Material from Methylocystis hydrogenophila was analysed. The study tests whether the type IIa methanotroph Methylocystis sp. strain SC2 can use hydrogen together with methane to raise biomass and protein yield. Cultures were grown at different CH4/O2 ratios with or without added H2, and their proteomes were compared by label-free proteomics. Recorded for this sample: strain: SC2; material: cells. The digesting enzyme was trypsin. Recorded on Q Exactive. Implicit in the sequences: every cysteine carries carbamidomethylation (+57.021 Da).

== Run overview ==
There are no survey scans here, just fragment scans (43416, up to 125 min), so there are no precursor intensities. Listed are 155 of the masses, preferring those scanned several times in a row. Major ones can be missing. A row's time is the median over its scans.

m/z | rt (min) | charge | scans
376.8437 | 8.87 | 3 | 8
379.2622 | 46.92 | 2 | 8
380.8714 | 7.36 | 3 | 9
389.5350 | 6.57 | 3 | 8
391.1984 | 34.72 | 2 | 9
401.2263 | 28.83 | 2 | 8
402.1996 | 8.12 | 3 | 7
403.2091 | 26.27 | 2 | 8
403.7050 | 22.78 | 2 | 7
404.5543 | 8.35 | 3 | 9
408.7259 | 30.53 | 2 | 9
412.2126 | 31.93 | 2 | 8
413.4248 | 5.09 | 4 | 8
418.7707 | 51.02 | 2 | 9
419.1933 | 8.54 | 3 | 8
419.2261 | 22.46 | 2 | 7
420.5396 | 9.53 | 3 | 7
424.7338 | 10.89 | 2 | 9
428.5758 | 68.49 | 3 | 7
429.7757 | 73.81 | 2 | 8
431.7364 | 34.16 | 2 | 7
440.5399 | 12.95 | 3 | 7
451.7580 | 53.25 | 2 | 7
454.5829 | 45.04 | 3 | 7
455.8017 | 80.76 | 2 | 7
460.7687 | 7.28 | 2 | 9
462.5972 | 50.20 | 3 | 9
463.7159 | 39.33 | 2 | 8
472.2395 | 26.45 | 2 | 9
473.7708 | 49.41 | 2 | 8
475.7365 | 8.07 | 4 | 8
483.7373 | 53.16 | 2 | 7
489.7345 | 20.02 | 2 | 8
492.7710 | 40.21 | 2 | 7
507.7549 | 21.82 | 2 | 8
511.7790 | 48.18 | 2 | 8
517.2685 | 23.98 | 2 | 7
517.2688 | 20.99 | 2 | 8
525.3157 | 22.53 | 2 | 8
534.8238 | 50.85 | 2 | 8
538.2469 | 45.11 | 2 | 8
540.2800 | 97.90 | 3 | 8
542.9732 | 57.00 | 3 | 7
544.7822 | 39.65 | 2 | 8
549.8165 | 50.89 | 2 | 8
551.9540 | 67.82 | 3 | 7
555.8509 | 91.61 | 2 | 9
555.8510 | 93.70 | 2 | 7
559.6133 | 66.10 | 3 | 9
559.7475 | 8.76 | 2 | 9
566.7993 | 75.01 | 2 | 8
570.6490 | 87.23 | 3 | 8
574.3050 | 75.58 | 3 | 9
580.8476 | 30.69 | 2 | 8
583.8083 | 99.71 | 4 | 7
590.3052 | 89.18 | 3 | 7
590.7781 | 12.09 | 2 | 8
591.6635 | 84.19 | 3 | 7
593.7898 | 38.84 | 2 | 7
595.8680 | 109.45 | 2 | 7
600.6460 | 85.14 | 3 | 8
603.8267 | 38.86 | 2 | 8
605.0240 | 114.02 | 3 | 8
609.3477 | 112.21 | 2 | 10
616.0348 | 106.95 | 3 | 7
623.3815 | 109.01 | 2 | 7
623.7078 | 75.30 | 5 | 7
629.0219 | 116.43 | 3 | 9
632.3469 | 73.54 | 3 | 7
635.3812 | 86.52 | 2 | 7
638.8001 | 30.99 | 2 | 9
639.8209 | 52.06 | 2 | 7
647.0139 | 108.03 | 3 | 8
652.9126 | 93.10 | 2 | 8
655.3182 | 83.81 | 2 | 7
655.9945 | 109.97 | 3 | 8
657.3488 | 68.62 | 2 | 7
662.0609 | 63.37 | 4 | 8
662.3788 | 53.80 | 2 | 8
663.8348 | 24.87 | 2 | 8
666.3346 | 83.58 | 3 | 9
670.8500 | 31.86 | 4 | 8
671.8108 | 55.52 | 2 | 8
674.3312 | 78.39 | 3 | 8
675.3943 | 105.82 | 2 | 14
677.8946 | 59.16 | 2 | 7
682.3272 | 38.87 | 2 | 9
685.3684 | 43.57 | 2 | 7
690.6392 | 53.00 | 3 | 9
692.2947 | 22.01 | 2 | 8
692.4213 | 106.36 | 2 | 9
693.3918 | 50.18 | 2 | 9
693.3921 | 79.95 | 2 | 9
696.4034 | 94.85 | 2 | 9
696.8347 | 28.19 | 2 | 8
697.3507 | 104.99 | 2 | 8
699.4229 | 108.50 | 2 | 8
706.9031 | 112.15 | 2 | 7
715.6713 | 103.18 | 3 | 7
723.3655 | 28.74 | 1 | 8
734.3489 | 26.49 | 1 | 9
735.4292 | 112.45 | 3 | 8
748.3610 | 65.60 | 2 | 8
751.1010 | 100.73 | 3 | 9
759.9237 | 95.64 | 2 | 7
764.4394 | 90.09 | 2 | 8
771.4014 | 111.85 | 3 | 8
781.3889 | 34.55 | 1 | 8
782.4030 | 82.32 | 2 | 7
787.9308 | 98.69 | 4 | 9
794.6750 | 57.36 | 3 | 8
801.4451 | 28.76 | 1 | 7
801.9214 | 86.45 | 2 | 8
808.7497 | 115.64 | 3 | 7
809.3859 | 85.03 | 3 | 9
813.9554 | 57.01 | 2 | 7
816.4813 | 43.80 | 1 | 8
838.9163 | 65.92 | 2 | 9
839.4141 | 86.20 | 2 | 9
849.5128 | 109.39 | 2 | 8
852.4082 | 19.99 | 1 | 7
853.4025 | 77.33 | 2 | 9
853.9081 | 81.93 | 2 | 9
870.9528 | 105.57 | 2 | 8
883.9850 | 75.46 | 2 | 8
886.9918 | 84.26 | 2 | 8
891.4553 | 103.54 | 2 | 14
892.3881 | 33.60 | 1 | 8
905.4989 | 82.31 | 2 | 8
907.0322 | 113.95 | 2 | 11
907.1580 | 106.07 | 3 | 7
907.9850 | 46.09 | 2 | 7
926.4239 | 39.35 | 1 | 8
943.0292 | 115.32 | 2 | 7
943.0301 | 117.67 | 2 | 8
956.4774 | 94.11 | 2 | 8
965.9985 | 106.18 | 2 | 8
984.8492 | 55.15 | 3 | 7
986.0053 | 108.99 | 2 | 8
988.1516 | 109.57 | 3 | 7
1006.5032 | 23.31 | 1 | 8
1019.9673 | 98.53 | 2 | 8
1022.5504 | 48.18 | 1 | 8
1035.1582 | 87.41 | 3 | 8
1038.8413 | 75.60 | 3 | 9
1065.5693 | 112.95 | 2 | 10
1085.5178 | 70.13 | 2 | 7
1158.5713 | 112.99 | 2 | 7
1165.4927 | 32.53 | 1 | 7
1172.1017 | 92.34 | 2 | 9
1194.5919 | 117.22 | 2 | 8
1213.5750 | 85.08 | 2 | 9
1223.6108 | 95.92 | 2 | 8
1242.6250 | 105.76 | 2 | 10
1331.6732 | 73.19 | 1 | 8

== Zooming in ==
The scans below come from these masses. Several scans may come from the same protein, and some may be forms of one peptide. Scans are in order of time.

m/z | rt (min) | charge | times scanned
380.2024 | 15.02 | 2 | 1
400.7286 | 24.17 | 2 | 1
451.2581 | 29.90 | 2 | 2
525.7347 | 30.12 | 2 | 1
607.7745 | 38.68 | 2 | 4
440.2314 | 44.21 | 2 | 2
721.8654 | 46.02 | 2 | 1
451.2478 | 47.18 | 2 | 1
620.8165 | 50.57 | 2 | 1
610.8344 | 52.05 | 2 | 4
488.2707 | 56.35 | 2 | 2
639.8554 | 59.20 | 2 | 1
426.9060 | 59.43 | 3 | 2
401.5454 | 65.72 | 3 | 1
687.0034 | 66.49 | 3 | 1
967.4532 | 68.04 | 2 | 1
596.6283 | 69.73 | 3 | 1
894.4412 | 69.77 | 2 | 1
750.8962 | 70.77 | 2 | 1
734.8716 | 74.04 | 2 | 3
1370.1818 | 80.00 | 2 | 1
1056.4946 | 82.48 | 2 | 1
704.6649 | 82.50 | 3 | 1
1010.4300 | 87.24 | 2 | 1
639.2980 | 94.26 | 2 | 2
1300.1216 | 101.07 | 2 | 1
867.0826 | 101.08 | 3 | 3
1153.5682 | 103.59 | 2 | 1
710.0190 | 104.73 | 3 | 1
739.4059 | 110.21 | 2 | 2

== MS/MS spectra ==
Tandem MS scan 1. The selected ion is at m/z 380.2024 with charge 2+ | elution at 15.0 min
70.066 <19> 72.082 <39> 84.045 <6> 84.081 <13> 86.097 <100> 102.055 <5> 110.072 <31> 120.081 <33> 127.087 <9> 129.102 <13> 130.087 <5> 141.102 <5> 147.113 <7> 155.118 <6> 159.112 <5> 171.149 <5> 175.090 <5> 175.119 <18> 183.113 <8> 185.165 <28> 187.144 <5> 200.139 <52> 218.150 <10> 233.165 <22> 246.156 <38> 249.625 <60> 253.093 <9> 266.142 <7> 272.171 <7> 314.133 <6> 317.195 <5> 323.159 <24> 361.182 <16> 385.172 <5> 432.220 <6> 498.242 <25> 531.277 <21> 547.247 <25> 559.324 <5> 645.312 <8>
Assigned peaks: 175.12 y1 | 246.16 y2 | 317.20 y3 | 432.22 y4 | 547.25 y5 | 185.17 a2 | 72.08 imm V | 86.10 imm L/I
Plausible peptides:
- LVDDAAR (prob. 0.90)
Source protein: SDR family oxidoreductase (F7D13_03680, A0ABX6EED3, Methylocystis rosea)

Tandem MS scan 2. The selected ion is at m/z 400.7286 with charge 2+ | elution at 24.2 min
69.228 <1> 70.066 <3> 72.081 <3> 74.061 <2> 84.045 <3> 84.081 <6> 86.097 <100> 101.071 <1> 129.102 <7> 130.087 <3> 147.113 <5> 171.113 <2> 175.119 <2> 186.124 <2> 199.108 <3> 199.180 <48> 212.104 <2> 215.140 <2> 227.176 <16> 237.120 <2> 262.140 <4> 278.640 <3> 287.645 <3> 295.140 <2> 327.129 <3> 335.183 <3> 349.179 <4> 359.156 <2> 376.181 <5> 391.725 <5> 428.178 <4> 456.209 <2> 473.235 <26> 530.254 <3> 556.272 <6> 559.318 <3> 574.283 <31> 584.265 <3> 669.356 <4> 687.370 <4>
Assigned peaks: 147.11 y1 | 262.14 y2 | 376.18 y3 | 473.24 y4 | 237.12 y4++ | 574.28 y5 | 287.65 y5++ | 687.37 y6 | 227.18 b2 | 129.10 y1-H2O | 130.09 y1-NH3 | 359.16 y3-NH3 | 456.21 y4-NH3 | 556.27 y5-H2O | 278.64 y5-H2O++ | 669.36 y6-H2O | 335.18 y6-H2O++ | 199.18 a2 | 391.73 precursor-H2O++ | 171.11 TP-CO internal | 199.11 TP internal | 212.10 PN internal | 215.14 LT internal | 327.13 PND internal | 428.18 TPND internal | 70.07 imm P | 74.06 imm T | 84.08 imm K-NH3 | 86.10 imm L/I
Plausible peptides:
- LLTPNDK (prob. 0.99)
Source protein: CreA family protein (F7D13_02500, A0ABX6EEB4, Methylocystis rosea)

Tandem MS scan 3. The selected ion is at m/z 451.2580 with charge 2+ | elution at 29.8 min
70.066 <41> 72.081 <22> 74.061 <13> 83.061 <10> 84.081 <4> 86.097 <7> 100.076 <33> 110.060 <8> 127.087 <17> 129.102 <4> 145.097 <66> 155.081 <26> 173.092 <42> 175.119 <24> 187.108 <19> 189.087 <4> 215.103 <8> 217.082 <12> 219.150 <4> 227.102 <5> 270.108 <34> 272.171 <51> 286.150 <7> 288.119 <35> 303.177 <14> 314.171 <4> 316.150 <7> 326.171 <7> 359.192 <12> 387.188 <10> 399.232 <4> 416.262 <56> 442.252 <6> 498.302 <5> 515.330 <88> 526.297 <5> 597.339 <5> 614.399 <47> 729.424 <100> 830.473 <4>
Assigned peaks: 175.12 y1 | 303.18 y2 | 416.26 y3 | 515.33 y4 | 614.40 y5 | 729.42 y6 | 830.47 y7 | 173.09 b2 | 288.12 b3 | 387.19 b4 | 286.15 y2-NH3 | 399.23 y3-NH3 | 498.30 y4-NH3 | 155.08 b2-H2O | 270.11 b3-H2O | 145.10 a2 | 359.19 a4 | 442.25 precursor-H2O++ | 187.11 DV-CO internal | 189.09 TD-CO internal | 215.10 DV internal | 217.08 TD internal | 314.17 DVV internal | 316.15 TDV internal | 72.08 imm V | 74.06 imm T | 86.10 imm L/I
Plausible peptides:
- ATDVVLQR (prob. 0.99)
Source protein: Single-stranded DNA-binding protein (ssb, A0ABX6EFI9, Methylocystis rosea)

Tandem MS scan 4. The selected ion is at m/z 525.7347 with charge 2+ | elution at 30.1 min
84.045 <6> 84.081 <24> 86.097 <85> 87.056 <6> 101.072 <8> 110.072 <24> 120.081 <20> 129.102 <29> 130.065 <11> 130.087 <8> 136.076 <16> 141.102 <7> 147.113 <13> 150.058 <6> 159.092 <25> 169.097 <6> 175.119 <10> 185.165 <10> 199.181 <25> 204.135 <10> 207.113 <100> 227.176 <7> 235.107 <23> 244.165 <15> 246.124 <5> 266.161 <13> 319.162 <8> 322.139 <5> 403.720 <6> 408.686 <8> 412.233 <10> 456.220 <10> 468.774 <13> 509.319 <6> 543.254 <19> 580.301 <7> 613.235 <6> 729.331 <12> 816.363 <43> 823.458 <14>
Assigned peaks: 147.11 y1 | 204.14 y2 | 319.16 y3 | 456.22 y4 | 543.25 y5 | 729.33 y6 | 816.36 y7 | 408.69 y7++ | 235.11 b2 | 322.14 b3 | 129.10 y1-H2O | 130.09 y1-NH3 | 207.11 a2 | 84.08 imm K-NH3 | 110.07 imm H | 120.08 imm F | 159.09 imm W
Plausible peptides:
- SFSWSHDGK (prob. 0.99)
Source protein: WD40 repeat domain-containing protein (F7D13_01855, A0ABX6EEG3, Methylocystis rosea)

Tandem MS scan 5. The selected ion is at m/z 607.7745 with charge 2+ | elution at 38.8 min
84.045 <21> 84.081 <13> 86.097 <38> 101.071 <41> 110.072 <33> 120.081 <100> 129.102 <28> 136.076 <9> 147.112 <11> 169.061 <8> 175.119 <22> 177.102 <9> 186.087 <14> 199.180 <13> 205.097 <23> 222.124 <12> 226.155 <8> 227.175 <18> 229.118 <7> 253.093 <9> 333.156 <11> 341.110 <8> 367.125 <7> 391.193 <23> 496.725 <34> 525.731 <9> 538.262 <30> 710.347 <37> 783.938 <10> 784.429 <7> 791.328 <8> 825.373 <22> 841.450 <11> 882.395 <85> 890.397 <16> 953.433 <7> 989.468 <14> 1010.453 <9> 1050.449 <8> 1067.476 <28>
Assigned peaks: 175.12 y1 | 391.19 y3 | 538.26 y4 | 710.35 y6 | 825.37 y7 | 882.40 y8 | 1010.45 y9 | 1067.48 y10 | 205.10 b2 | 333.16 b3 | 496.73 y9-H2O++ | 1050.45 y10-NH3 | 525.73 y10-NH3++ | 177.10 a2 | 186.09 GQ internal | 84.05 imm E-H2O | 101.07 imm Q | 120.08 imm F
Plausible peptides:
- FGQGDTAFSER (prob. 0.99)
Source protein: a variant or close relative of CreA family protein (F7D13_02500, A0ABX6EEB4, Methylocystis rosea)

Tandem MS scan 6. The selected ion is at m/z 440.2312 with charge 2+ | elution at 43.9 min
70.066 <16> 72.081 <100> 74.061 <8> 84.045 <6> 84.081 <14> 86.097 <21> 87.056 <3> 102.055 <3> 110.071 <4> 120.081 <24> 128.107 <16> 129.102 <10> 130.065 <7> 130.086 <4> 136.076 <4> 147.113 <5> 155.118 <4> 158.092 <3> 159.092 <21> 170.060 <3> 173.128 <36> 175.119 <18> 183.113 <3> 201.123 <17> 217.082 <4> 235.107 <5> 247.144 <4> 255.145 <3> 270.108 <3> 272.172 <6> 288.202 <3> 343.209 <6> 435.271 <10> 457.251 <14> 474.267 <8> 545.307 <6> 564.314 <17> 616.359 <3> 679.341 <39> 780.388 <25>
Assigned peaks: 175.12 y1 | 288.20 y2 | 435.27 y3 | 564.31 y4 | 679.34 y5 | 780.39 y6 | 201.12 b2 | 158.09 y1-NH3 | 183.11 b2-H2O | 173.13 a2 | 217.08 TD internal | 72.08 imm V | 74.06 imm T | 84.05 imm E-H2O | 86.10 imm L/I | 102.06 imm E | 120.08 imm F
Plausible peptides:
- VTDEFLR (prob. 0.99)
Source protein: a variant or close relative of Vitamin B12-dependent ribonucleotide reductase (EHO51_04200, A0A3G8M2Q3, Methylocystis rosea)

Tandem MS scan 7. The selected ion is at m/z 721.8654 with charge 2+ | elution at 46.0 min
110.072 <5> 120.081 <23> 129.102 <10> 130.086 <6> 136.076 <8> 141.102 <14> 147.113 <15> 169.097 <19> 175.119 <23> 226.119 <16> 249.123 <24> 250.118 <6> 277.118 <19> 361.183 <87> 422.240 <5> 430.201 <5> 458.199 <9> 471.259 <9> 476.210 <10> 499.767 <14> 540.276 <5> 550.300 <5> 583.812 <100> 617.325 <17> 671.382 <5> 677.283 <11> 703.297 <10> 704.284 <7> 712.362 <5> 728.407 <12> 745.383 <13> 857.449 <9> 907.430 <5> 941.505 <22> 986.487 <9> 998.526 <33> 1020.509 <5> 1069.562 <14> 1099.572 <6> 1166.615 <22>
Assigned peaks: 147.11 y1 | 617.33 y6 | 745.38 y7 | 941.51 y9 | 471.26 y9++ | 998.53 y10 | 499.77 y10++ | 1069.56 y11 | 1166.62 y12 | 583.81 y12++ | 277.12 b2 | 129.10 y1-H2O | 130.09 y1-NH3 | 249.12 a2 | 141.10 PA-CO internal | 169.10 PA internal | 226.12 PAG internal | 422.24 PAGPV internal | 550.30 PAGPVQ internal | 120.08 imm F
Plausible peptides:
- FEPAGPVQGNDAIK (prob. 0.99)
Source protein: Vitamin B12-dependent ribonucleotide reductase (EHO51_04200, A0A3G8M2Q3, Methylocystis rosea)

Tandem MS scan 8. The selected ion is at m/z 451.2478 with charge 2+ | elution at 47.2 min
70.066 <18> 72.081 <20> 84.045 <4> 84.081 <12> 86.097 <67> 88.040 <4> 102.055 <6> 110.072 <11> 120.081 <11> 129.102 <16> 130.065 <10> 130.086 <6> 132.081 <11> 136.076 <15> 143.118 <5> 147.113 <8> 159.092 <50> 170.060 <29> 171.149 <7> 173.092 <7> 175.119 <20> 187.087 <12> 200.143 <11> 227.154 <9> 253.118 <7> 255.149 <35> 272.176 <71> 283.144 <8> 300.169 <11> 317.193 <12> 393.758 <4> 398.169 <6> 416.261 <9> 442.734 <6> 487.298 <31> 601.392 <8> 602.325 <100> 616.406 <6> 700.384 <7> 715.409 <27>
Assigned peaks: 175.12 y1 | 317.19 y3 | 416.26 y4 | 487.30 y5 | 602.33 y6 | 715.41 y7 | 300.17 b2 | 272.18 a2 | 442.73 precursor-NH3++ | 72.08 imm V | 86.10 imm L/I | 88.04 imm D | 159.09 imm W
Plausible peptides:
- WIDAVAAR (prob. 0.99)
Source protein: WD40 repeat domain-containing protein (F7D13_01855, A0ABX6EEG3, Methylocystis rosea)

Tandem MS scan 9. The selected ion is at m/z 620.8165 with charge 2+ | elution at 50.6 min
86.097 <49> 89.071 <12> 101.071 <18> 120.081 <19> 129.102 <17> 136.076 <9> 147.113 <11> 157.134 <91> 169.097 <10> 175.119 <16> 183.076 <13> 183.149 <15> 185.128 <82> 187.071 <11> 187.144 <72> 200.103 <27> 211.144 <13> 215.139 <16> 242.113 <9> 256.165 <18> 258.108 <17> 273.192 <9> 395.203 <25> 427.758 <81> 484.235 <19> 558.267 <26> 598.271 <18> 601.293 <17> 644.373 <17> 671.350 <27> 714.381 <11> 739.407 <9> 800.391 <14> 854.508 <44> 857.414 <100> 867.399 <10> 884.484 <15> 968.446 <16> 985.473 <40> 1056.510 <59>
Assigned peaks: 175.12 y1 | 395.20 y3 | 558.27 y4 | 671.35 y5 | 800.39 y6 | 857.41 y7 | 985.47 y8 | 1056.51 y9 | 185.13 b2 | 256.17 b3 | 968.45 y8-NH3 | 484.24 y8-H2O++ | 157.13 a2 | 187.07 GE internal | 200.10 AQ internal | 86.10 imm L/I | 101.07 imm Q | 136.08 imm Y
Plausible peptides:
- ALAQGELYGYR (prob. 0.99)
Source protein: Vitamin B12-dependent ribonucleotide reductase (EHO51_04200, A0A3G8M2Q3, Methylocystis rosea)

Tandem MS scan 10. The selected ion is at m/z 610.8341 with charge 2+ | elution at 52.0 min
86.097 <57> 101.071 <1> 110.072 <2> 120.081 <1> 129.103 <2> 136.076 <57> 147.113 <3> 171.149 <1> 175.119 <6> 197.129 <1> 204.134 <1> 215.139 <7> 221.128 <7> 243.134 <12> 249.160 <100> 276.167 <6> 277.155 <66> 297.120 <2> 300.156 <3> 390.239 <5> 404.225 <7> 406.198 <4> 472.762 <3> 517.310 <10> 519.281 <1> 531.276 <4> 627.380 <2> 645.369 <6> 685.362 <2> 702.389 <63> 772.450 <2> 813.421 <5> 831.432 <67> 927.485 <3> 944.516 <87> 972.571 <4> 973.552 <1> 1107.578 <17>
Assigned peaks: 175.12 y1 | 276.17 y2 | 404.23 y3 | 517.31 y4 | 645.37 y5 | 702.39 y6 | 831.43 y7 | 944.52 y8 | 472.76 y8++ | 1107.58 y9 | 277.16 b2 | 390.24 b3 | 519.28 b4 | 685.36 y6-NH3 | 813.42 y7-H2O | 927.49 b8-H2O | 249.16 a2 | 215.14 LE-CO internal | 243.13 LE internal | 300.16 LEG internal | 406.20 YLE internal | 86.10 imm L/I | 101.07 imm Q | 136.08 imm Y
Plausible peptides:
- IYLEGQLQTR (prob. 0.85)
- IYIEGQLQTR (prob. 0.15)
The I/L forms fit the peaks equally well.
Source protein: Single-stranded DNA-binding protein (ssb, A0ABX6EFI9, Methylocystis rosea)

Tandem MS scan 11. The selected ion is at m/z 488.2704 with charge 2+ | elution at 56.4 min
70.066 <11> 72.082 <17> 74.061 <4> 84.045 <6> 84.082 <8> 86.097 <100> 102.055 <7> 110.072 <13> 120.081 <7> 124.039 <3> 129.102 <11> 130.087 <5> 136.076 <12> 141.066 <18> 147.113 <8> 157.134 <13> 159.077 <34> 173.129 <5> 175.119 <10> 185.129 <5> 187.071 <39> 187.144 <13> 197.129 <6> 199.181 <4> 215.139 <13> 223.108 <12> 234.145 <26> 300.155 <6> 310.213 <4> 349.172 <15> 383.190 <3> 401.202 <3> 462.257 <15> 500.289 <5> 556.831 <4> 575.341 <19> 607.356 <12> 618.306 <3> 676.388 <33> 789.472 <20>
Assigned peaks: 147.11 y1 | 234.15 y2 | 349.17 y3 | 462.26 y4 | 575.34 y5 | 676.39 y6 | 789.47 y7 | 187.07 b2 | 300.16 b3 | 401.20 b4 | 129.10 y1-H2O | 130.09 y1-NH3 | 383.19 b4-H2O | 159.08 a2 | 187.14 LT-CO internal | 197.13 LT-H2O internal | 215.14 LT internal | 74.06 imm T | 84.05 imm E-H2O | 84.08 imm K-NH3 | 86.10 imm L/I | 102.06 imm E
Plausible peptides:
- GELTLLDSK (prob. 0.99)
Source protein: Single-stranded DNA-binding protein (ssb, A0ABX6EFI9, Methylocystis rosea)

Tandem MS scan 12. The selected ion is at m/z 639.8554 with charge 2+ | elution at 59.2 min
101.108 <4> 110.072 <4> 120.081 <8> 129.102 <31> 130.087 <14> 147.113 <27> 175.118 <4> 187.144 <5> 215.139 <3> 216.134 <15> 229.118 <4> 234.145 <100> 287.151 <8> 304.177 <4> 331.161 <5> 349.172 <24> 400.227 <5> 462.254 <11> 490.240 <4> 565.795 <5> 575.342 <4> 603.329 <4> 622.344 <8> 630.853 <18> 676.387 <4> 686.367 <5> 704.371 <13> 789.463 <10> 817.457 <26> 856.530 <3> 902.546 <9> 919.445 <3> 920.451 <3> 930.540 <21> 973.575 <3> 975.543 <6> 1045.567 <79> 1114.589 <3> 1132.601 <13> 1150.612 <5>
Against scan 11, this peptide measures about 303.17 Da heavier. Shared peaks include that scan's y1, y2, y3, y4, y5, y6 and y7. Moved by the same mass: scan 11's b2 to 490.24 (b4 here), b3 to 603.33 (b5 here), b4 to 704.37 (b6 here).
Assigned peaks: 147.11 y1 | 234.15 y2 | 349.17 y3 | 462.25 y4 | 575.34 y5 | 676.39 y6 | 789.46 y7 | 975.54 y9 | 304.18 b2 | 490.24 b4 | 603.33 b5 | 704.37 b6 | 817.46 b7 | 930.54 b8 | 1045.57 b9 | 1132.60 b10 | 129.10 y1-H2O | 130.09 y1-NH3 | 216.13 y2-H2O | 331.16 y3-H2O | 287.15 b2-NH3 | 686.37 b6-H2O | 400.23 b7-H2O++ | 1114.59 b10-H2O | 902.55 a8 | 630.85 precursor-H2O++ | 187.14 LT-CO internal | 215.14 LT internal | 229.12 LD internal | 101.11 imm K | 120.08 imm F
Plausible peptides:
- FRGELTLLDSK (prob. 0.99)
Source protein: Single-stranded DNA-binding protein (ssb, A0ABX6EFI9, Methylocystis rosea)

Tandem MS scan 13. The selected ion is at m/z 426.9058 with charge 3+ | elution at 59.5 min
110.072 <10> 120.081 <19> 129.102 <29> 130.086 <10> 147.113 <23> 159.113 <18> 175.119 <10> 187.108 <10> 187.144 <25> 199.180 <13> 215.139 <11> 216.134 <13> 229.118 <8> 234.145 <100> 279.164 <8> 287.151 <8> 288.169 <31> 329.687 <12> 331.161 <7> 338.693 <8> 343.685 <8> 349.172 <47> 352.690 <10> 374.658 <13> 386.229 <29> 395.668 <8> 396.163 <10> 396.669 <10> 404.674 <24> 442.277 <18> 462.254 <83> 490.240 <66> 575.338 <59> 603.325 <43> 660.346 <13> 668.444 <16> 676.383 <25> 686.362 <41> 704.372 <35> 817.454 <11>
The same neutral mass as scan 12, in a different charge state and at about the same time. Recurring here: that scan's b6, b7, y1, y2, y3, y4, y5 and y6.
Assigned peaks: 147.11 y1 | 234.15 y2 | 349.17 y3 | 462.25 y4 | 575.34 y5 | 288.17 y5++ | 676.38 y6 | 338.69 y6++ | 490.24 b4 | 603.33 b5 | 704.37 b6 | 352.69 b6++ | 817.45 b7 | 129.10 y1-H2O | 130.09 y1-NH3 | 216.13 y2-H2O | 331.16 y3-H2O | 386.23 y7-H2O++ | 287.15 b2-NH3 | 686.36 b6-H2O | 343.69 b6-H2O++ | 187.14 LT-CO internal | 215.14 LT internal | 229.12 LD internal | 120.08 imm F
Plausible peptides:
- FRGELTLLDSK (prob. 0.99)
Source protein: Single-stranded DNA-binding protein (ssb, A0ABX6EFI9, Methylocystis rosea)

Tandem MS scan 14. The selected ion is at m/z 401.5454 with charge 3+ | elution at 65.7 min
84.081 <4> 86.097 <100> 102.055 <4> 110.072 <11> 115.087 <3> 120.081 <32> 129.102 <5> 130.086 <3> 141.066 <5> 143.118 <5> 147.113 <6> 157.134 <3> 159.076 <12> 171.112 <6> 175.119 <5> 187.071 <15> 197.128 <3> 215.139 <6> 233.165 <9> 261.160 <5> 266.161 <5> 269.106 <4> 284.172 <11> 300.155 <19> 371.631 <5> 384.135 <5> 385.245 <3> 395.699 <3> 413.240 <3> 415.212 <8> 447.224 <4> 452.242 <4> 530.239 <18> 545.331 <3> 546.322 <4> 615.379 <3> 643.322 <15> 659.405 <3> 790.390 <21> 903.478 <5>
Assigned peaks: 147.11 y1 | 284.17 y2 | 415.21 y3 | 530.24 y4 | 643.32 y5 | 790.39 y6 | 395.70 y6++ | 903.48 y7 | 452.24 y7++ | 171.11 b2 | 300.16 b3 | 413.24 b4 | 129.10 y1-H2O | 130.09 y1-NH3 | 266.16 y2-H2O | 143.12 a2 | 385.25 a4 | 159.08 GE-CO internal | 187.07 GE internal | 233.17 IF-CO internal | 261.16 IF internal | 269.11 MH internal | 384.14 DMH internal | 447.22 GEIF internal | 84.08 imm K-NH3 | 86.10 imm L/I | 102.06 imm E | 110.07 imm H | 120.08 imm F
Plausible peptides:
- LGEIFIDMHK (prob. 0.99)
Source protein: Vitamin B12-dependent ribonucleotide reductase (EHO51_04200, A0A3G8M2Q3, Methylocystis rosea)

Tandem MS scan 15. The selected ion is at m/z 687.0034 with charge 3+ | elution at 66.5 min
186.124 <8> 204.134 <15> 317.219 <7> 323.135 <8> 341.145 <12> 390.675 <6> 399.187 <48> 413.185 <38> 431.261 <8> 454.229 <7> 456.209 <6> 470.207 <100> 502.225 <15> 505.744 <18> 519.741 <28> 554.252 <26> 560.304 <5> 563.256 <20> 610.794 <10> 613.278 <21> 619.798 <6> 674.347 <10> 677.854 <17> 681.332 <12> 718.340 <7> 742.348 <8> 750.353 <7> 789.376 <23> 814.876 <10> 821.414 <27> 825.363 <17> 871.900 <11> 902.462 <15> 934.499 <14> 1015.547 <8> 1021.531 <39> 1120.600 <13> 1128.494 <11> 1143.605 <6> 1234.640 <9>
Assigned peaks: 204.13 y2 | 317.22 y3 | 431.26 y4 | 560.30 y5 | 674.35 y6 | 821.41 y7 | 934.50 y8 | 1021.53 y9 | 1120.60 y10 | 1234.64 y11 | 502.23 b4 | 825.36 b6 | 413.19 b6++ | 470.21 b7++ | 519.74 b8++ | 563.26 b9++ | 619.80 b10++ | 750.35 b12++ | 814.88 b13++ | 871.90 b14++ | 186.12 y2-H2O | 554.25 b9-H2O++ | 610.79 b10-H2O++ | 681.33 precursor-NH3+++
Plausible peptides:
- DRTEWHNVSIFNENLGK (prob. 0.99)
Source protein: Single-stranded DNA-binding protein (ssb, A0ABX6EFI9, Methylocystis rosea)

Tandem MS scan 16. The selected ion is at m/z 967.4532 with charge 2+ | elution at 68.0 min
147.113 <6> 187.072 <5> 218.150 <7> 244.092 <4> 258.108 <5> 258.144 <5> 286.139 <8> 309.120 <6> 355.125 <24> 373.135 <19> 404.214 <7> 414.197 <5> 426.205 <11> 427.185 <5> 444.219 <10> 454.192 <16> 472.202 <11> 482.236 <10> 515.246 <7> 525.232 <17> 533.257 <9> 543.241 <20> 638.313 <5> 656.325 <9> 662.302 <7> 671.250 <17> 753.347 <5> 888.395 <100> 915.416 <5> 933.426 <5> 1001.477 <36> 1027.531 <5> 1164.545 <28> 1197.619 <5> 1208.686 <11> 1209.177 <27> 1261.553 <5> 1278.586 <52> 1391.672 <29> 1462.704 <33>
Assigned peaks: 147.11 y1 | 218.15 y2 | 404.21 y4 | 533.26 y5 | 662.30 y6 | 888.40 y8 | 1001.48 y9 | 1164.55 y10 | 1278.59 y11 | 1391.67 y12 | 1462.70 y13 | 187.07 b2 | 258.11 b3 | 373.14 b4 | 472.20 b5 | 543.24 b6 | 656.33 b7 | 933.43 b9 | 515.25 y5-H2O | 1261.55 y11-NH3 | 355.13 b4-H2O | 454.19 b5-H2O | 525.23 b6-H2O | 638.31 b7-H2O | 753.35 b8-NH3 | 915.42 b9-H2O | 244.09 GAD internal | 286.14 ADV internal | 671.25 PEEEAD internal
Plausible peptides:
- EGADVAINYLPEEEADAK (prob. 0.99)
Source protein: SDR family oxidoreductase (F7D13_03680, A0ABX6EED3, Methylocystis rosea)

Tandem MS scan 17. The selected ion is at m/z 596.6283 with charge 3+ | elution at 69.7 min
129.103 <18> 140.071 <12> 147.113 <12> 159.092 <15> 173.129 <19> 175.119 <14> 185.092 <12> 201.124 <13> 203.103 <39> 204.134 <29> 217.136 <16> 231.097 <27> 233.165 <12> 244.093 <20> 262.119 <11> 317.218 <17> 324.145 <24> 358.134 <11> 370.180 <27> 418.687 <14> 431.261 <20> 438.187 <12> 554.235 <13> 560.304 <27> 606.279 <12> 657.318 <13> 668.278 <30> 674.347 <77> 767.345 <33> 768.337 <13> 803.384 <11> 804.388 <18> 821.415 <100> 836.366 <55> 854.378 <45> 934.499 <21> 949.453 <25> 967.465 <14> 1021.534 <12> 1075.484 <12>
Compared with scan 15, this peptide measures about 271.13 Da lighter. The peaks in common include scan 15's y2, y3, y4, y5, y6, y7, y8 and y9. Shifted by that mass: that scan's b4 to 231.10 (b2 here), b6 to 554.24 (b4 here).
Assigned peaks: 147.11 y1 | 204.13 y2 | 317.22 y3 | 431.26 y4 | 560.30 y5 | 674.35 y6 | 821.42 y7 | 934.50 y8 | 1021.53 y9 | 231.10 b2 | 554.24 b4 | 668.28 b5 | 767.35 b6 | 854.38 b7 | 967.47 b8 | 129.10 y1-H2O | 657.32 y6-NH3 | 804.39 y7-NH3 | 836.37 b7-H2O | 418.69 b7-H2O++ | 949.45 b8-H2O | 606.28 b10-NH3++ | 203.10 a2 | 173.13 SI-CO internal | 201.12 SI internal | 244.09 NE internal | 262.12 FN internal | 324.15 WH internal | 358.13 NEN internal | 438.19 WHN internal | 159.09 imm W
Plausible peptides:
- TEWHNVSIFNENLGK (prob. 0.99)
Source protein: Single-stranded DNA-binding protein (ssb, A0ABX6EFI9, Methylocystis rosea)

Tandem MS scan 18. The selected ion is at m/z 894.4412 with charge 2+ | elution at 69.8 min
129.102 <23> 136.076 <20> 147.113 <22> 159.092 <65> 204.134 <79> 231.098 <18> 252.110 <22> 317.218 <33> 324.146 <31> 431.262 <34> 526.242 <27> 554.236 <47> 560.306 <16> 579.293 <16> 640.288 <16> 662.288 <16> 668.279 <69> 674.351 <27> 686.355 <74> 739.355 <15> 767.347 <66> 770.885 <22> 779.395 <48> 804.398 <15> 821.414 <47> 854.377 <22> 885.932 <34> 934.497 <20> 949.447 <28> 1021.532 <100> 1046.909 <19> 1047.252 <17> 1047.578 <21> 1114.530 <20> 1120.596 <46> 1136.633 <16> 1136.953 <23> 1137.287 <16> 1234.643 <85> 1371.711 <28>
Same neutral mass as scan 17, at another charge and at about the same time. Recurring here: scan 17's y2, y3, y4, y5, y6, y7, y8 and y9.
Assigned peaks: 147.11 y1 | 204.13 y2 | 317.22 y3 | 431.26 y4 | 560.31 y5 | 674.35 y6 | 821.41 y7 | 934.50 y8 | 1021.53 y9 | 1120.60 y10 | 1234.64 y11 | 1371.71 y12 | 686.36 y12++ | 779.40 y13++ | 231.10 b2 | 554.24 b4 | 668.28 b5 | 767.35 b6 | 854.38 b7 | 1114.53 b9 | 129.10 y1-H2O | 770.89 y13-NH3++ | 949.45 b8-H2O | 526.24 a4 | 640.29 a5 | 739.36 a6 | 885.93 precursor-NH3++ | 252.11 HN internal | 324.15 WH internal | 159.09 imm W
Plausible peptides:
- TEWHNVSIFNENLGK (prob. 0.99)
Source protein: Single-stranded DNA-binding protein (ssb, A0ABX6EFI9, Methylocystis rosea)

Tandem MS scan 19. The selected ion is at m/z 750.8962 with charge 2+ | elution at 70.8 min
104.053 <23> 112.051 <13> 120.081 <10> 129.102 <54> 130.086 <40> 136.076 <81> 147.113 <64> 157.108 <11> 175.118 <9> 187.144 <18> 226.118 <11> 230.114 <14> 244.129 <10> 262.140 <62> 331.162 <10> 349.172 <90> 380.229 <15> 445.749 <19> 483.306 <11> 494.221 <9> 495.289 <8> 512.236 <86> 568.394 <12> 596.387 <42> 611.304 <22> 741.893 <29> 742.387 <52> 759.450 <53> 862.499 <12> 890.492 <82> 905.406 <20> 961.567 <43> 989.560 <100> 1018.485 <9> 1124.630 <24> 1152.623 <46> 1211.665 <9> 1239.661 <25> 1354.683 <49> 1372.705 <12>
Assigned peaks: 147.11 y1 | 262.14 y2 | 349.17 y3 | 512.24 y4 | 611.30 y5 | 905.41 y7 | 1018.49 y8 | 483.31 b4 | 596.39 b5 | 759.45 b6 | 380.23 b6++ | 890.49 b7 | 445.75 b7++ | 989.56 b8 | 495.29 b8++ | 1152.62 b9 | 1239.66 b10 | 1354.68 b11 | 129.10 y1-H2O | 130.09 y1-NH3 | 244.13 y2-H2O | 331.16 y3-H2O | 494.22 y4-H2O | 568.39 a5 | 862.50 a7 | 961.57 a8 | 1124.63 a9 | 1211.67 a10 | 741.89 precursor-H2O++ | 742.39 precursor-NH3++ | 104.05 imm M | 136.08 imm Y
Plausible peptides:
- RNVLIYMVYSDK (prob. 0.99)
Source protein: CreA family protein (F7D13_02500, A0ABX6EEB4, Methylocystis rosea)

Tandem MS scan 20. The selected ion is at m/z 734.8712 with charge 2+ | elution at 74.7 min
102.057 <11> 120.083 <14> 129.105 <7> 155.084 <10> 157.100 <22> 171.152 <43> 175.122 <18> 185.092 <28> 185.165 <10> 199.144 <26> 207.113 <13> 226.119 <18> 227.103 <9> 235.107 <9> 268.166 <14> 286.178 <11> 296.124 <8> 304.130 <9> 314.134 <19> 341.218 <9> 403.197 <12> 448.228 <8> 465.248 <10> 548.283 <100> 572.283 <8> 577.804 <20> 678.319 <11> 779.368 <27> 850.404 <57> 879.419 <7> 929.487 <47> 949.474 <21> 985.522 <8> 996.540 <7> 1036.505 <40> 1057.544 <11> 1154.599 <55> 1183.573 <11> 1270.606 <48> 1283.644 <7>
Assigned peaks: 175.12 y1 | 448.23 y3 | 678.32 y5 | 779.37 y6 | 850.40 y7 | 949.47 y8 | 1036.51 y9 | 1183.57 y10 | 1270.61 y11 | 199.14 b2 | 286.18 b3 | 268.17 b3-H2O | 171.15 a2 | 207.11 SF-CO internal | 235.11 SF internal | 120.08 imm F
Plausible peptides:
- VVSFSVATTESWR (prob. 0.99)
Source protein: Single-stranded DNA-binding protein (ssb, A0ABX6EFI9, Methylocystis rosea)

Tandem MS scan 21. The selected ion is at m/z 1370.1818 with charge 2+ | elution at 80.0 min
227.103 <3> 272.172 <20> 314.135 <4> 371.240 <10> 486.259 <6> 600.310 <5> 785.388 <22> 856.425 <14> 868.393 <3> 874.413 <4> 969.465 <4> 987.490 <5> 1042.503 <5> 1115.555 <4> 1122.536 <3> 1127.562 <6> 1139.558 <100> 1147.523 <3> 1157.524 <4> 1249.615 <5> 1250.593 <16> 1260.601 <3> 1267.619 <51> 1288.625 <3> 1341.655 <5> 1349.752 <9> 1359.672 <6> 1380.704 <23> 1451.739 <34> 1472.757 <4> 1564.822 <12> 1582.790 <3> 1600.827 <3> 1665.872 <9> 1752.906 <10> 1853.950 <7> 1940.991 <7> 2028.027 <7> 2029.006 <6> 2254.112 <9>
Assigned peaks: 1042.50 y9 | 1139.56 y10 | 1267.62 y11 | 1380.70 y12 | 1451.74 y13 | 1564.82 y14 | 1665.87 y15 | 1752.91 y16 | 1853.95 y17 | 1940.99 y18 | 2028.03 y19 | 1127.56 y21++ | 486.26 b5 | 1288.63 b13 | 1359.67 b14 | 1472.76 b15 | 1600.83 b16 | 2254.11 b22 | 1122.54 y10-NH3 | 1249.62 y11-H2O | 1250.59 y11-NH3 | 868.39 b9-H2O | 969.47 b10-H2O | 1157.52 b12-H2O | 1341.66 b14-H2O | 1582.79 b16-H2O | 227.10 PE internal | 314.14 SPE internal
Plausible peptides:
- LVEGSPESSTSTLAIQPWAGQNEIPK (prob. 0.90)
Source protein: CreA family protein (F7D13_02500, A0ABX6EEB4, Methylocystis rosea)

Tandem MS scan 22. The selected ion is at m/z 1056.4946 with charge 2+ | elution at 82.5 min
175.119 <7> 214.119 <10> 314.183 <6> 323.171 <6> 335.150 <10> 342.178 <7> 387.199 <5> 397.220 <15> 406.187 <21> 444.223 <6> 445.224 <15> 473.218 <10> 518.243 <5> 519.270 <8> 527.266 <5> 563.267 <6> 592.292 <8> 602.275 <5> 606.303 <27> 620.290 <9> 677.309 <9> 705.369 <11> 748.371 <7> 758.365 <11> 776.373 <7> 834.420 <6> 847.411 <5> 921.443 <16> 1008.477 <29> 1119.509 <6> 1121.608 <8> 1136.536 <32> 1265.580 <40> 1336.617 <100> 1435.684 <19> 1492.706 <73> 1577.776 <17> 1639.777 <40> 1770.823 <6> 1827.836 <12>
Assigned peaks: 175.12 y1 | 335.15 y2 | 406.19 y3 | 519.27 y4 | 606.30 y5 | 705.37 y6 | 834.42 y7 | 921.44 y8 | 1008.48 y9 | 1136.54 y10 | 1265.58 y11 | 1336.62 y12 | 1435.68 y13 | 1492.71 y14 | 1639.78 y15 | 1770.82 y16 | 1827.84 y17 | 214.12 b3 | 342.18 b5 | 473.22 b6 | 620.29 b7 | 677.31 b8 | 776.37 b9 | 847.41 b10 | 1119.51 y10-NH3 | 602.28 b7-H2O | 758.37 b9-H2O | 314.18 a5 | 445.22 a6 | 592.29 a7
Plausible peptides:
- GGVAGMFGVAEQSSEVSLACR (prob. 0.99)
Source protein: CreA family protein (F7D13_02500, A0ABX6EEB4, Methylocystis rosea)

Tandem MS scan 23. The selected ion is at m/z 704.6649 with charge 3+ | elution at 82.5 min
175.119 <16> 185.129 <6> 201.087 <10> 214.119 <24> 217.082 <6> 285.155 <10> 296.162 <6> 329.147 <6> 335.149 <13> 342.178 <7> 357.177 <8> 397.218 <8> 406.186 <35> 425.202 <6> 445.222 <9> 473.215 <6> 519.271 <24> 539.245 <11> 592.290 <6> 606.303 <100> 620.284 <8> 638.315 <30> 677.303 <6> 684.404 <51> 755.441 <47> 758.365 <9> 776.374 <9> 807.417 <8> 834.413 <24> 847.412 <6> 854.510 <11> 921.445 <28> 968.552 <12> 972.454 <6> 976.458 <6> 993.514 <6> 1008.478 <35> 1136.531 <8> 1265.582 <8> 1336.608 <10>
Same neutral mass as scan 22, in a different charge state and at about the same time. Shared peaks include that scan's y4, y5, y7, y8, y9, y10, y11 and y12.
Assigned peaks: 175.12 y1 | 335.15 y2 | 406.19 y3 | 519.27 y4 | 606.30 y5 | 834.41 y7 | 921.45 y8 | 1008.48 y9 | 1136.53 y10 | 1265.58 y11 | 1336.61 y12 | 214.12 b3 | 285.16 b4 | 342.18 b5 | 473.22 b6 | 620.28 b7 | 677.30 b8 | 776.37 b9 | 847.41 b10 | 976.46 b11 | 758.37 b9-H2O | 445.22 a6 | 592.29 a7 | 185.13 LA internal | 201.09 AE internal | 217.08 SE internal | 329.15 AEQ internal | 357.18 GVAE internal
Plausible peptides:
- GGVAGMFGVAEQSSEVSLACR (prob. 0.99)
Source protein: CreA family protein (F7D13_02500, A0ABX6EEB4, Methylocystis rosea)

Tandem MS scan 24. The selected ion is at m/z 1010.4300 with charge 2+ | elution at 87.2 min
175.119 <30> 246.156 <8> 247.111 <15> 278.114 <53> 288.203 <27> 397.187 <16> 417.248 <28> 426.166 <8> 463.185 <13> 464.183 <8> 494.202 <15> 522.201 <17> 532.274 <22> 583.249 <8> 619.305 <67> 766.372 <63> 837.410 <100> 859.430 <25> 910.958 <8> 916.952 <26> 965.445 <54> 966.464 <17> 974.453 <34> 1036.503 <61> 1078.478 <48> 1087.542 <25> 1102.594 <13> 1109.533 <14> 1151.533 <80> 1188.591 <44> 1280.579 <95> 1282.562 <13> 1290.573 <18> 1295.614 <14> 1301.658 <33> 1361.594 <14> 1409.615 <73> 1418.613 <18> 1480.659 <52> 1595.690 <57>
Assigned peaks: 175.12 y1 | 288.20 y2 | 417.25 y3 | 532.27 y4 | 619.31 y5 | 766.37 y6 | 837.41 y7 | 1036.50 y9 | 1151.53 y10 | 1280.58 y11 | 1409.62 y12 | 1480.66 y13 | 1595.69 y14 | 278.11 b3 | 522.20 b5-H2O | 426.17 YFD internal | 463.19 FDAE internal
Plausible peptides:
- GGYFDAEEDAQAFSDELR (prob. 0.99)
Source protein: Vitamin B12-dependent ribonucleotide reductase (EHO51_04200, A0A3G8M2Q3, Methylocystis rosea)

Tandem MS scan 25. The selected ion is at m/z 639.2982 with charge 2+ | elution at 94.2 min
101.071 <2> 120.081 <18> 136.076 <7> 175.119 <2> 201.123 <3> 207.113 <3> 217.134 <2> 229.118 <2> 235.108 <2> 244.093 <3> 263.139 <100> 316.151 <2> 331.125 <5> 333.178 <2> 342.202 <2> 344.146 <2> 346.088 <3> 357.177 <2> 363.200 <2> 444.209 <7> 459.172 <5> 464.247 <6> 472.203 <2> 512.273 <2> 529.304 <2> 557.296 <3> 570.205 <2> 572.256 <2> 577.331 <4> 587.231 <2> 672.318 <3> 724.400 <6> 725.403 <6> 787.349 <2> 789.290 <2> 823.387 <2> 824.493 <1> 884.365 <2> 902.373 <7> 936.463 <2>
Assigned peaks: 263.14 y2 | 201.12 b2 | 316.15 b3 | 444.21 b4 | 557.30 b5 | 672.32 b6 | 787.35 b7 | 902.37 b8 | 884.37 b8-H2O | 229.12 LD internal | 244.09 DQ internal | 331.13 SDQ internal | 344.15 LDD internal | 346.09 DDD internal | 357.18 DQL internal | 459.17 LDDD internal | 472.20 DQLD internal | 101.07 imm Q | 120.08 imm F
Plausible peptides:
- LSDQLDDDIPF (prob. 0.99)
Source protein: Single-stranded DNA-binding protein (ssb, A0ABX6EFI9, Methylocystis rosea)
Probably mixed in: YATGYSTPTFVFLTSTR [z=3] - 175.12 y1 | 235.11 b2 | 363.20 y3 | 464.25 y4 | 577.33 y5 | 724.40 y6

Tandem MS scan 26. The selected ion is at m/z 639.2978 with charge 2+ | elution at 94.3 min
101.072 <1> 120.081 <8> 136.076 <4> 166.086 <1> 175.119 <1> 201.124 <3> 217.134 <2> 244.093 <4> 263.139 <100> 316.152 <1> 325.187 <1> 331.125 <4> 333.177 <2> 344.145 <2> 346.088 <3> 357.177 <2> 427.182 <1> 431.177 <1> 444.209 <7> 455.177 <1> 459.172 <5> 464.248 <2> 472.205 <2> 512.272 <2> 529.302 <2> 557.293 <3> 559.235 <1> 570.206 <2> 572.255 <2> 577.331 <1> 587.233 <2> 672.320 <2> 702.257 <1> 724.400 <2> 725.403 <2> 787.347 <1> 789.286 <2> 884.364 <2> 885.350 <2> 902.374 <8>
Same precursor as scan 25 and at about the same time. Recurring here: that scan's b2, b3, b4, b5, b6, b7, b8 and y2.
Assigned peaks: 166.09 y1 | 263.14 y2 | 201.12 b2 | 316.15 b3 | 444.21 b4 | 557.29 b5 | 672.32 b6 | 787.35 b7 | 902.37 b8 | 427.18 b4-NH3 | 884.36 b8-H2O | 885.35 b8-NH3 | 244.09 DQ internal | 331.13 SDQ internal | 344.15 LDD internal | 346.09 DDD internal | 357.18 DQL internal | 459.17 LDDD internal | 472.21 DQLD internal | 101.07 imm Q | 120.08 imm F
Plausible peptides:
- LSDQLDDDIPF (prob. 0.99)
Source protein: Single-stranded DNA-binding protein (ssb, A0ABX6EFI9, Methylocystis rosea)

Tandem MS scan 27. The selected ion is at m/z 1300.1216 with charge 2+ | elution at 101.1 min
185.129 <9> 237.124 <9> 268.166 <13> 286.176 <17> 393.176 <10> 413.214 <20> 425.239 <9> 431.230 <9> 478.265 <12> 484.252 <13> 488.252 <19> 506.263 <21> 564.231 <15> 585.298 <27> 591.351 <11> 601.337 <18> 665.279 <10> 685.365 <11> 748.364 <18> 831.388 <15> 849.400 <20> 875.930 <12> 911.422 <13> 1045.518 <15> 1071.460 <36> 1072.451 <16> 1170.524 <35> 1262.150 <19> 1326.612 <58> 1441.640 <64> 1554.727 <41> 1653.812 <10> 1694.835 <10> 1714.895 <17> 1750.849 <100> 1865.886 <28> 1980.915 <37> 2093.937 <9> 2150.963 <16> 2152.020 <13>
Assigned peaks: 413.21 y3 | 484.25 y4 | 585.30 y5 | 748.36 y6 | 911.42 y7 | 1071.46 y8 | 1170.52 y9 | 1326.61 y11 | 1441.64 y12 | 1554.73 y13 | 1653.81 y14 | 1750.85 y15 | 875.93 y15++ | 1865.89 y16 | 1980.92 y17 | 185.13 b2 | 286.18 b3 | 506.26 b5 | 849.40 b8 | 1045.52 b10 | 268.17 b3-H2O | 431.23 b4-H2O | 488.25 b5-H2O | 601.34 b6-H2O | 831.39 b8-H2O | 478.27 a5 | 393.18 ATYG internal | 425.24 DPVI internal
Plausible peptides:
- LATYGIDDPVIDGVVCYYTAHEK (prob. 0.99)
Source protein: CreA family protein (F7D13_02500, A0ABX6EEB4, Methylocystis rosea)

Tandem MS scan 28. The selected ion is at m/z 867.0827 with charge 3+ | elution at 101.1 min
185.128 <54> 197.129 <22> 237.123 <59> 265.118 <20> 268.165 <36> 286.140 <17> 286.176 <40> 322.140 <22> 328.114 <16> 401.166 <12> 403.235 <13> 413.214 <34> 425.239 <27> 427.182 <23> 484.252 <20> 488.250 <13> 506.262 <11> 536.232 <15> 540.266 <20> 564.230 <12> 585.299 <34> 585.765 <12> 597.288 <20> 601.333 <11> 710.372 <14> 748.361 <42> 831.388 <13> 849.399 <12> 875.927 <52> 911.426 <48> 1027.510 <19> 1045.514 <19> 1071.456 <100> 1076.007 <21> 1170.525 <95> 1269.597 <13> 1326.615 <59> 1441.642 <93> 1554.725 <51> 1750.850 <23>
Same neutral mass as scan 27, at another charge and at about the same time. The peaks in common include scan 27's y7, y8, y9, y11, y12, y13, y15 and y15++.
Assigned peaks: 413.21 y3 | 484.25 y4 | 585.30 y5 | 748.36 y6 | 911.43 y7 | 1071.46 y8 | 536.23 y8++ | 1170.53 y9 | 585.77 y9++ | 1269.60 y10 | 1326.62 y11 | 1441.64 y12 | 1554.73 y13 | 1750.85 y15 | 875.93 y15++ | 1076.01 y19++ | 185.13 b2 | 286.18 b3 | 506.26 b5 | 849.40 b8 | 1045.51 b10 | 268.17 b3-H2O | 488.25 b5-H2O | 601.33 b6-H2O | 831.39 b8-H2O | 1027.51 b10-H2O | 197.13 PV internal | 237.12 TY-CO internal | 265.12 TY internal | 286.14 GID internal | 322.14 TYG internal | 328.11 DDP internal | 401.17 GIDD internal | 425.24 DPVI internal | 427.18 DDPV internal
Plausible peptides:
- LATYGIDDPVIDGVVCYYTAHEK (prob. 0.99)
Source protein: CreA family protein (F7D13_02500, A0ABX6EEB4, Methylocystis rosea)

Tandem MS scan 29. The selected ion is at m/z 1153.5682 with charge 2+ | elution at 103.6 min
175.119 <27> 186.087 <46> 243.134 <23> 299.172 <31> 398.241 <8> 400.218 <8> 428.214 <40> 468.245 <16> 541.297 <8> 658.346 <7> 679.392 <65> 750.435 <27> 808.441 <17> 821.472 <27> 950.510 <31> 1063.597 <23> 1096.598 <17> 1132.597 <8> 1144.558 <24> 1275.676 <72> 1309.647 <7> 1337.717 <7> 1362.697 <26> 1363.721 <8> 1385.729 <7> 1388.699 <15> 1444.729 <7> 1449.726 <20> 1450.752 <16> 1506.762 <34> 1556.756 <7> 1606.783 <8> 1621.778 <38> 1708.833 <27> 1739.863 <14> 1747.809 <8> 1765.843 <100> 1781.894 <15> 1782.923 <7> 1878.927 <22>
Assigned peaks: no assignments
Plausible peptides: no reliable match

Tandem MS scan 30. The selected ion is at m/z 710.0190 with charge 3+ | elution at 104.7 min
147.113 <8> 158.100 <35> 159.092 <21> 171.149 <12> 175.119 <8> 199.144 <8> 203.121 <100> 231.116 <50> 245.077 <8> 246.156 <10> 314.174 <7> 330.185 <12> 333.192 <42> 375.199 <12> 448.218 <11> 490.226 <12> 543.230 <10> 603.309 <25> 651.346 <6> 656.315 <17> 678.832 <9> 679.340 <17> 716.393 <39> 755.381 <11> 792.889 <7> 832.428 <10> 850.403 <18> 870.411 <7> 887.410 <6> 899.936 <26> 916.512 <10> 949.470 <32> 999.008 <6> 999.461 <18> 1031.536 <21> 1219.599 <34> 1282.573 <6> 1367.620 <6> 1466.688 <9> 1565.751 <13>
Assigned peaks: 147.11 y1 | 333.19 y2 | 448.22 y3 | 1219.60 y10 | 678.83 y11++ | 792.89 y13++ | 850.40 y14++ | 899.94 y15++ | 949.47 y16++ | 999.01 y17++ | 231.12 b2 | 330.19 b3 | 203.12 a2 | 171.15 VV-CO internal | 199.14 VV internal | 314.17 VVD internal | 159.09 imm W
Plausible peptides:
- MVVVDIDHPDVEAFIDWK (prob. 0.50)
- MVVVDIDHPDIEAFVDWK (prob. 0.50)
More than one sequence is compatible with the scan.
Source protein: Vitamin B12-dependent ribonucleotide reductase (EHO51_04200, A0A3G8M2Q3, Methylocystis rosea), if the peptide is right
Probably mixed in: GHNYAIVDEVDSILIDEAR [z=3] - 175.12 y1 | 246.16 y2 | 375.20 y3 | 490.23 y4 | 543.23 b5 | 603.31 y5 | 656.32 b6 | 716.39 y6 | 755.38 b7 | 870.41 b8 | 916.51 y8 | 1031.54 y9

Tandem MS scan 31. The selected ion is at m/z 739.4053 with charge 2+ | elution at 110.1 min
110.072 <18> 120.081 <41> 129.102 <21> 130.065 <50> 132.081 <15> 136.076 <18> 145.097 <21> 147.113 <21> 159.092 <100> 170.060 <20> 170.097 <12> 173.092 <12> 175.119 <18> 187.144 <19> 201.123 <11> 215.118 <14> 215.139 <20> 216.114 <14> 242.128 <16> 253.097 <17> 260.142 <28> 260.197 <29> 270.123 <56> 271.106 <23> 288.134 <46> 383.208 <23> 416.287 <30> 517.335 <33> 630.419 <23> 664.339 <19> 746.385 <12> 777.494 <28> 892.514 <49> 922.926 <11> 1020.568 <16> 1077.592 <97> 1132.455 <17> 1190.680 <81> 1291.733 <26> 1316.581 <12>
Assigned peaks: 147.11 y1 | 260.20 y2 | 416.29 y4 | 517.34 y5 | 630.42 y6 | 777.49 y7 | 892.51 y8 | 1020.57 y9 | 1077.59 y10 | 1190.68 y11 | 1291.73 y12 | 288.13 b2 | 129.10 y1-H2O | 270.12 b2-H2O | 383.21 b3-H2O | 260.14 a2 | 187.14 TL-CO internal | 215.14 TL internal | 120.08 imm F | 159.09 imm W
Plausible peptides:
- WTLGQDFLTGVLK (prob. 0.99)
Source protein: Vitamin B12-dependent ribonucleotide reductase (EHO51_04200, A0A3G8M2Q3, Methylocystis rosea)

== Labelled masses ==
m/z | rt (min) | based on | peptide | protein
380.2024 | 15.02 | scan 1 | LVDDAAR | SDR family oxidoreductase (A0ABX6EED3)
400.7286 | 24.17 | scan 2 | LLTPNDK | CreA family protein (A0ABX6EEB4)
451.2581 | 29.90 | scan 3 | ATDVVLQR | ssb
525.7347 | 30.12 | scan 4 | SFSWSHDGK | WD40 repeat domain-containing protein (A0ABX6EEG3)
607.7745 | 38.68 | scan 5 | FGQGDTAFSER | a variant or close relative of CreA family protein (A0ABX6EEB4)
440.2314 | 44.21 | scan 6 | VTDEFLR | a variant or close relative of Vitamin B12-dependent ribonucleotide reductase (A0A3G8M2Q3)
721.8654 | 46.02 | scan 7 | FEPAGPVQGNDAIK | Vitamin B12-dependent ribonucleotide reductase (A0A3G8M2Q3)
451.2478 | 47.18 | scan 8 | WIDAVAAR | WD40 repeat domain-containing protein (A0ABX6EEG3)
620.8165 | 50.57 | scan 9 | ALAQGELYGYR | Vitamin B12-dependent ribonucleotide reductase (A0A3G8M2Q3)
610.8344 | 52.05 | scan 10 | IYLEGQLQTR | ssb
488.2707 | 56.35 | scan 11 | GELTLLDSK | ssb
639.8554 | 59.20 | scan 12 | FRGELTLLDSK | ssb
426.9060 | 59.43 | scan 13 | FRGELTLLDSK | ssb
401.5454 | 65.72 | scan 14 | LGEIFIDMHK | Vitamin B12-dependent ribonucleotide reductase (A0A3G8M2Q3)
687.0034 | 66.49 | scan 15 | DRTEWHNVSIFNENLGK | ssb
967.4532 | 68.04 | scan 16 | EGADVAINYLPEEEADAK | SDR family oxidoreductase (A0ABX6EED3)
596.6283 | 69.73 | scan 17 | TEWHNVSIFNENLGK | ssb
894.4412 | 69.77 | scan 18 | TEWHNVSIFNENLGK | ssb
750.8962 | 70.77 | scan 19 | RNVLIYMVYSDK | CreA family protein (A0ABX6EEB4)
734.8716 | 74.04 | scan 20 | VVSFSVATTESWR | ssb
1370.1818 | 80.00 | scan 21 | LVEGSPESSTSTLAIQPWAGQNEIPK | CreA family protein (A0ABX6EEB4)
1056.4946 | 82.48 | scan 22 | GGVAGMFGVAEQSSEVSLACR | CreA family protein (A0ABX6EEB4)
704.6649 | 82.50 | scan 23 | GGVAGMFGVAEQSSEVSLACR | CreA family protein (A0ABX6EEB4)
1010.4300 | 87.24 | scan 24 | GGYFDAEEDAQAFSDELR | Vitamin B12-dependent ribonucleotide reductase (A0A3G8M2Q3)
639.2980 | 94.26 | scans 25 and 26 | LSDQLDDDIPF | ssb
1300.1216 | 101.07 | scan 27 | LATYGIDDPVIDGVVCYYTAHEK | CreA family protein (A0ABX6EEB4)
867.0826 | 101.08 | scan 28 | LATYGIDDPVIDGVVCYYTAHEK | CreA family protein (A0ABX6EEB4)
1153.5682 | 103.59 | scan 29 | unknown | -
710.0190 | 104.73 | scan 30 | MVVVDIDHPDVEAFIDWK (uncertain) | Vitamin B12-dependent ribonucleotide reductase (A0A3G8M2Q3), if the peptide is right
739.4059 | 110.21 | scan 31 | WTLGQDFLTGVLK | Vitamin B12-dependent ribonucleotide reductase (A0A3G8M2Q3)

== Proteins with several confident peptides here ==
- Scans 1 and 16: 2 peptides of SDR family oxidoreductase (F7D13_03680, A0ABX6EED3, Methylocystis rosea). These scans cover residues 107-124 and 153-159 of its 329 residues.
- Scans 2, 5, 19, 21, 22, 23, 27 and 28: 6 peptides of CreA family protein (F7D13_02500, A0ABX6EEB4, Methylocystis rosea) or of its close relatives.
- Scans 3, 10, 11, 12, 13, 15, 17, 18, 20, 25 and 26: 8 peptides of Single-stranded DNA-binding protein (ssb, A0ABX6EFI9, Methylocystis rosea). These scans cover residues 29-41, 50-66, 78-87, 99-117 and 157-167 of its 167 residues.
- Scans 4 and 8: 2 peptides of WD40 repeat domain-containing protein (F7D13_01855, A0ABX6EEG3, Methylocystis rosea). These scans cover residues 96-103 and 215-223 of its 334 residues.
- Scans 6, 7, 9, 14, 24 and 31: 6 peptides of Vitamin B12-dependent ribonucleotide reductase (EHO51_04200, A0A3G8M2Q3, Methylocystis rosea) or of its close relatives. Scan 30 may belong here too.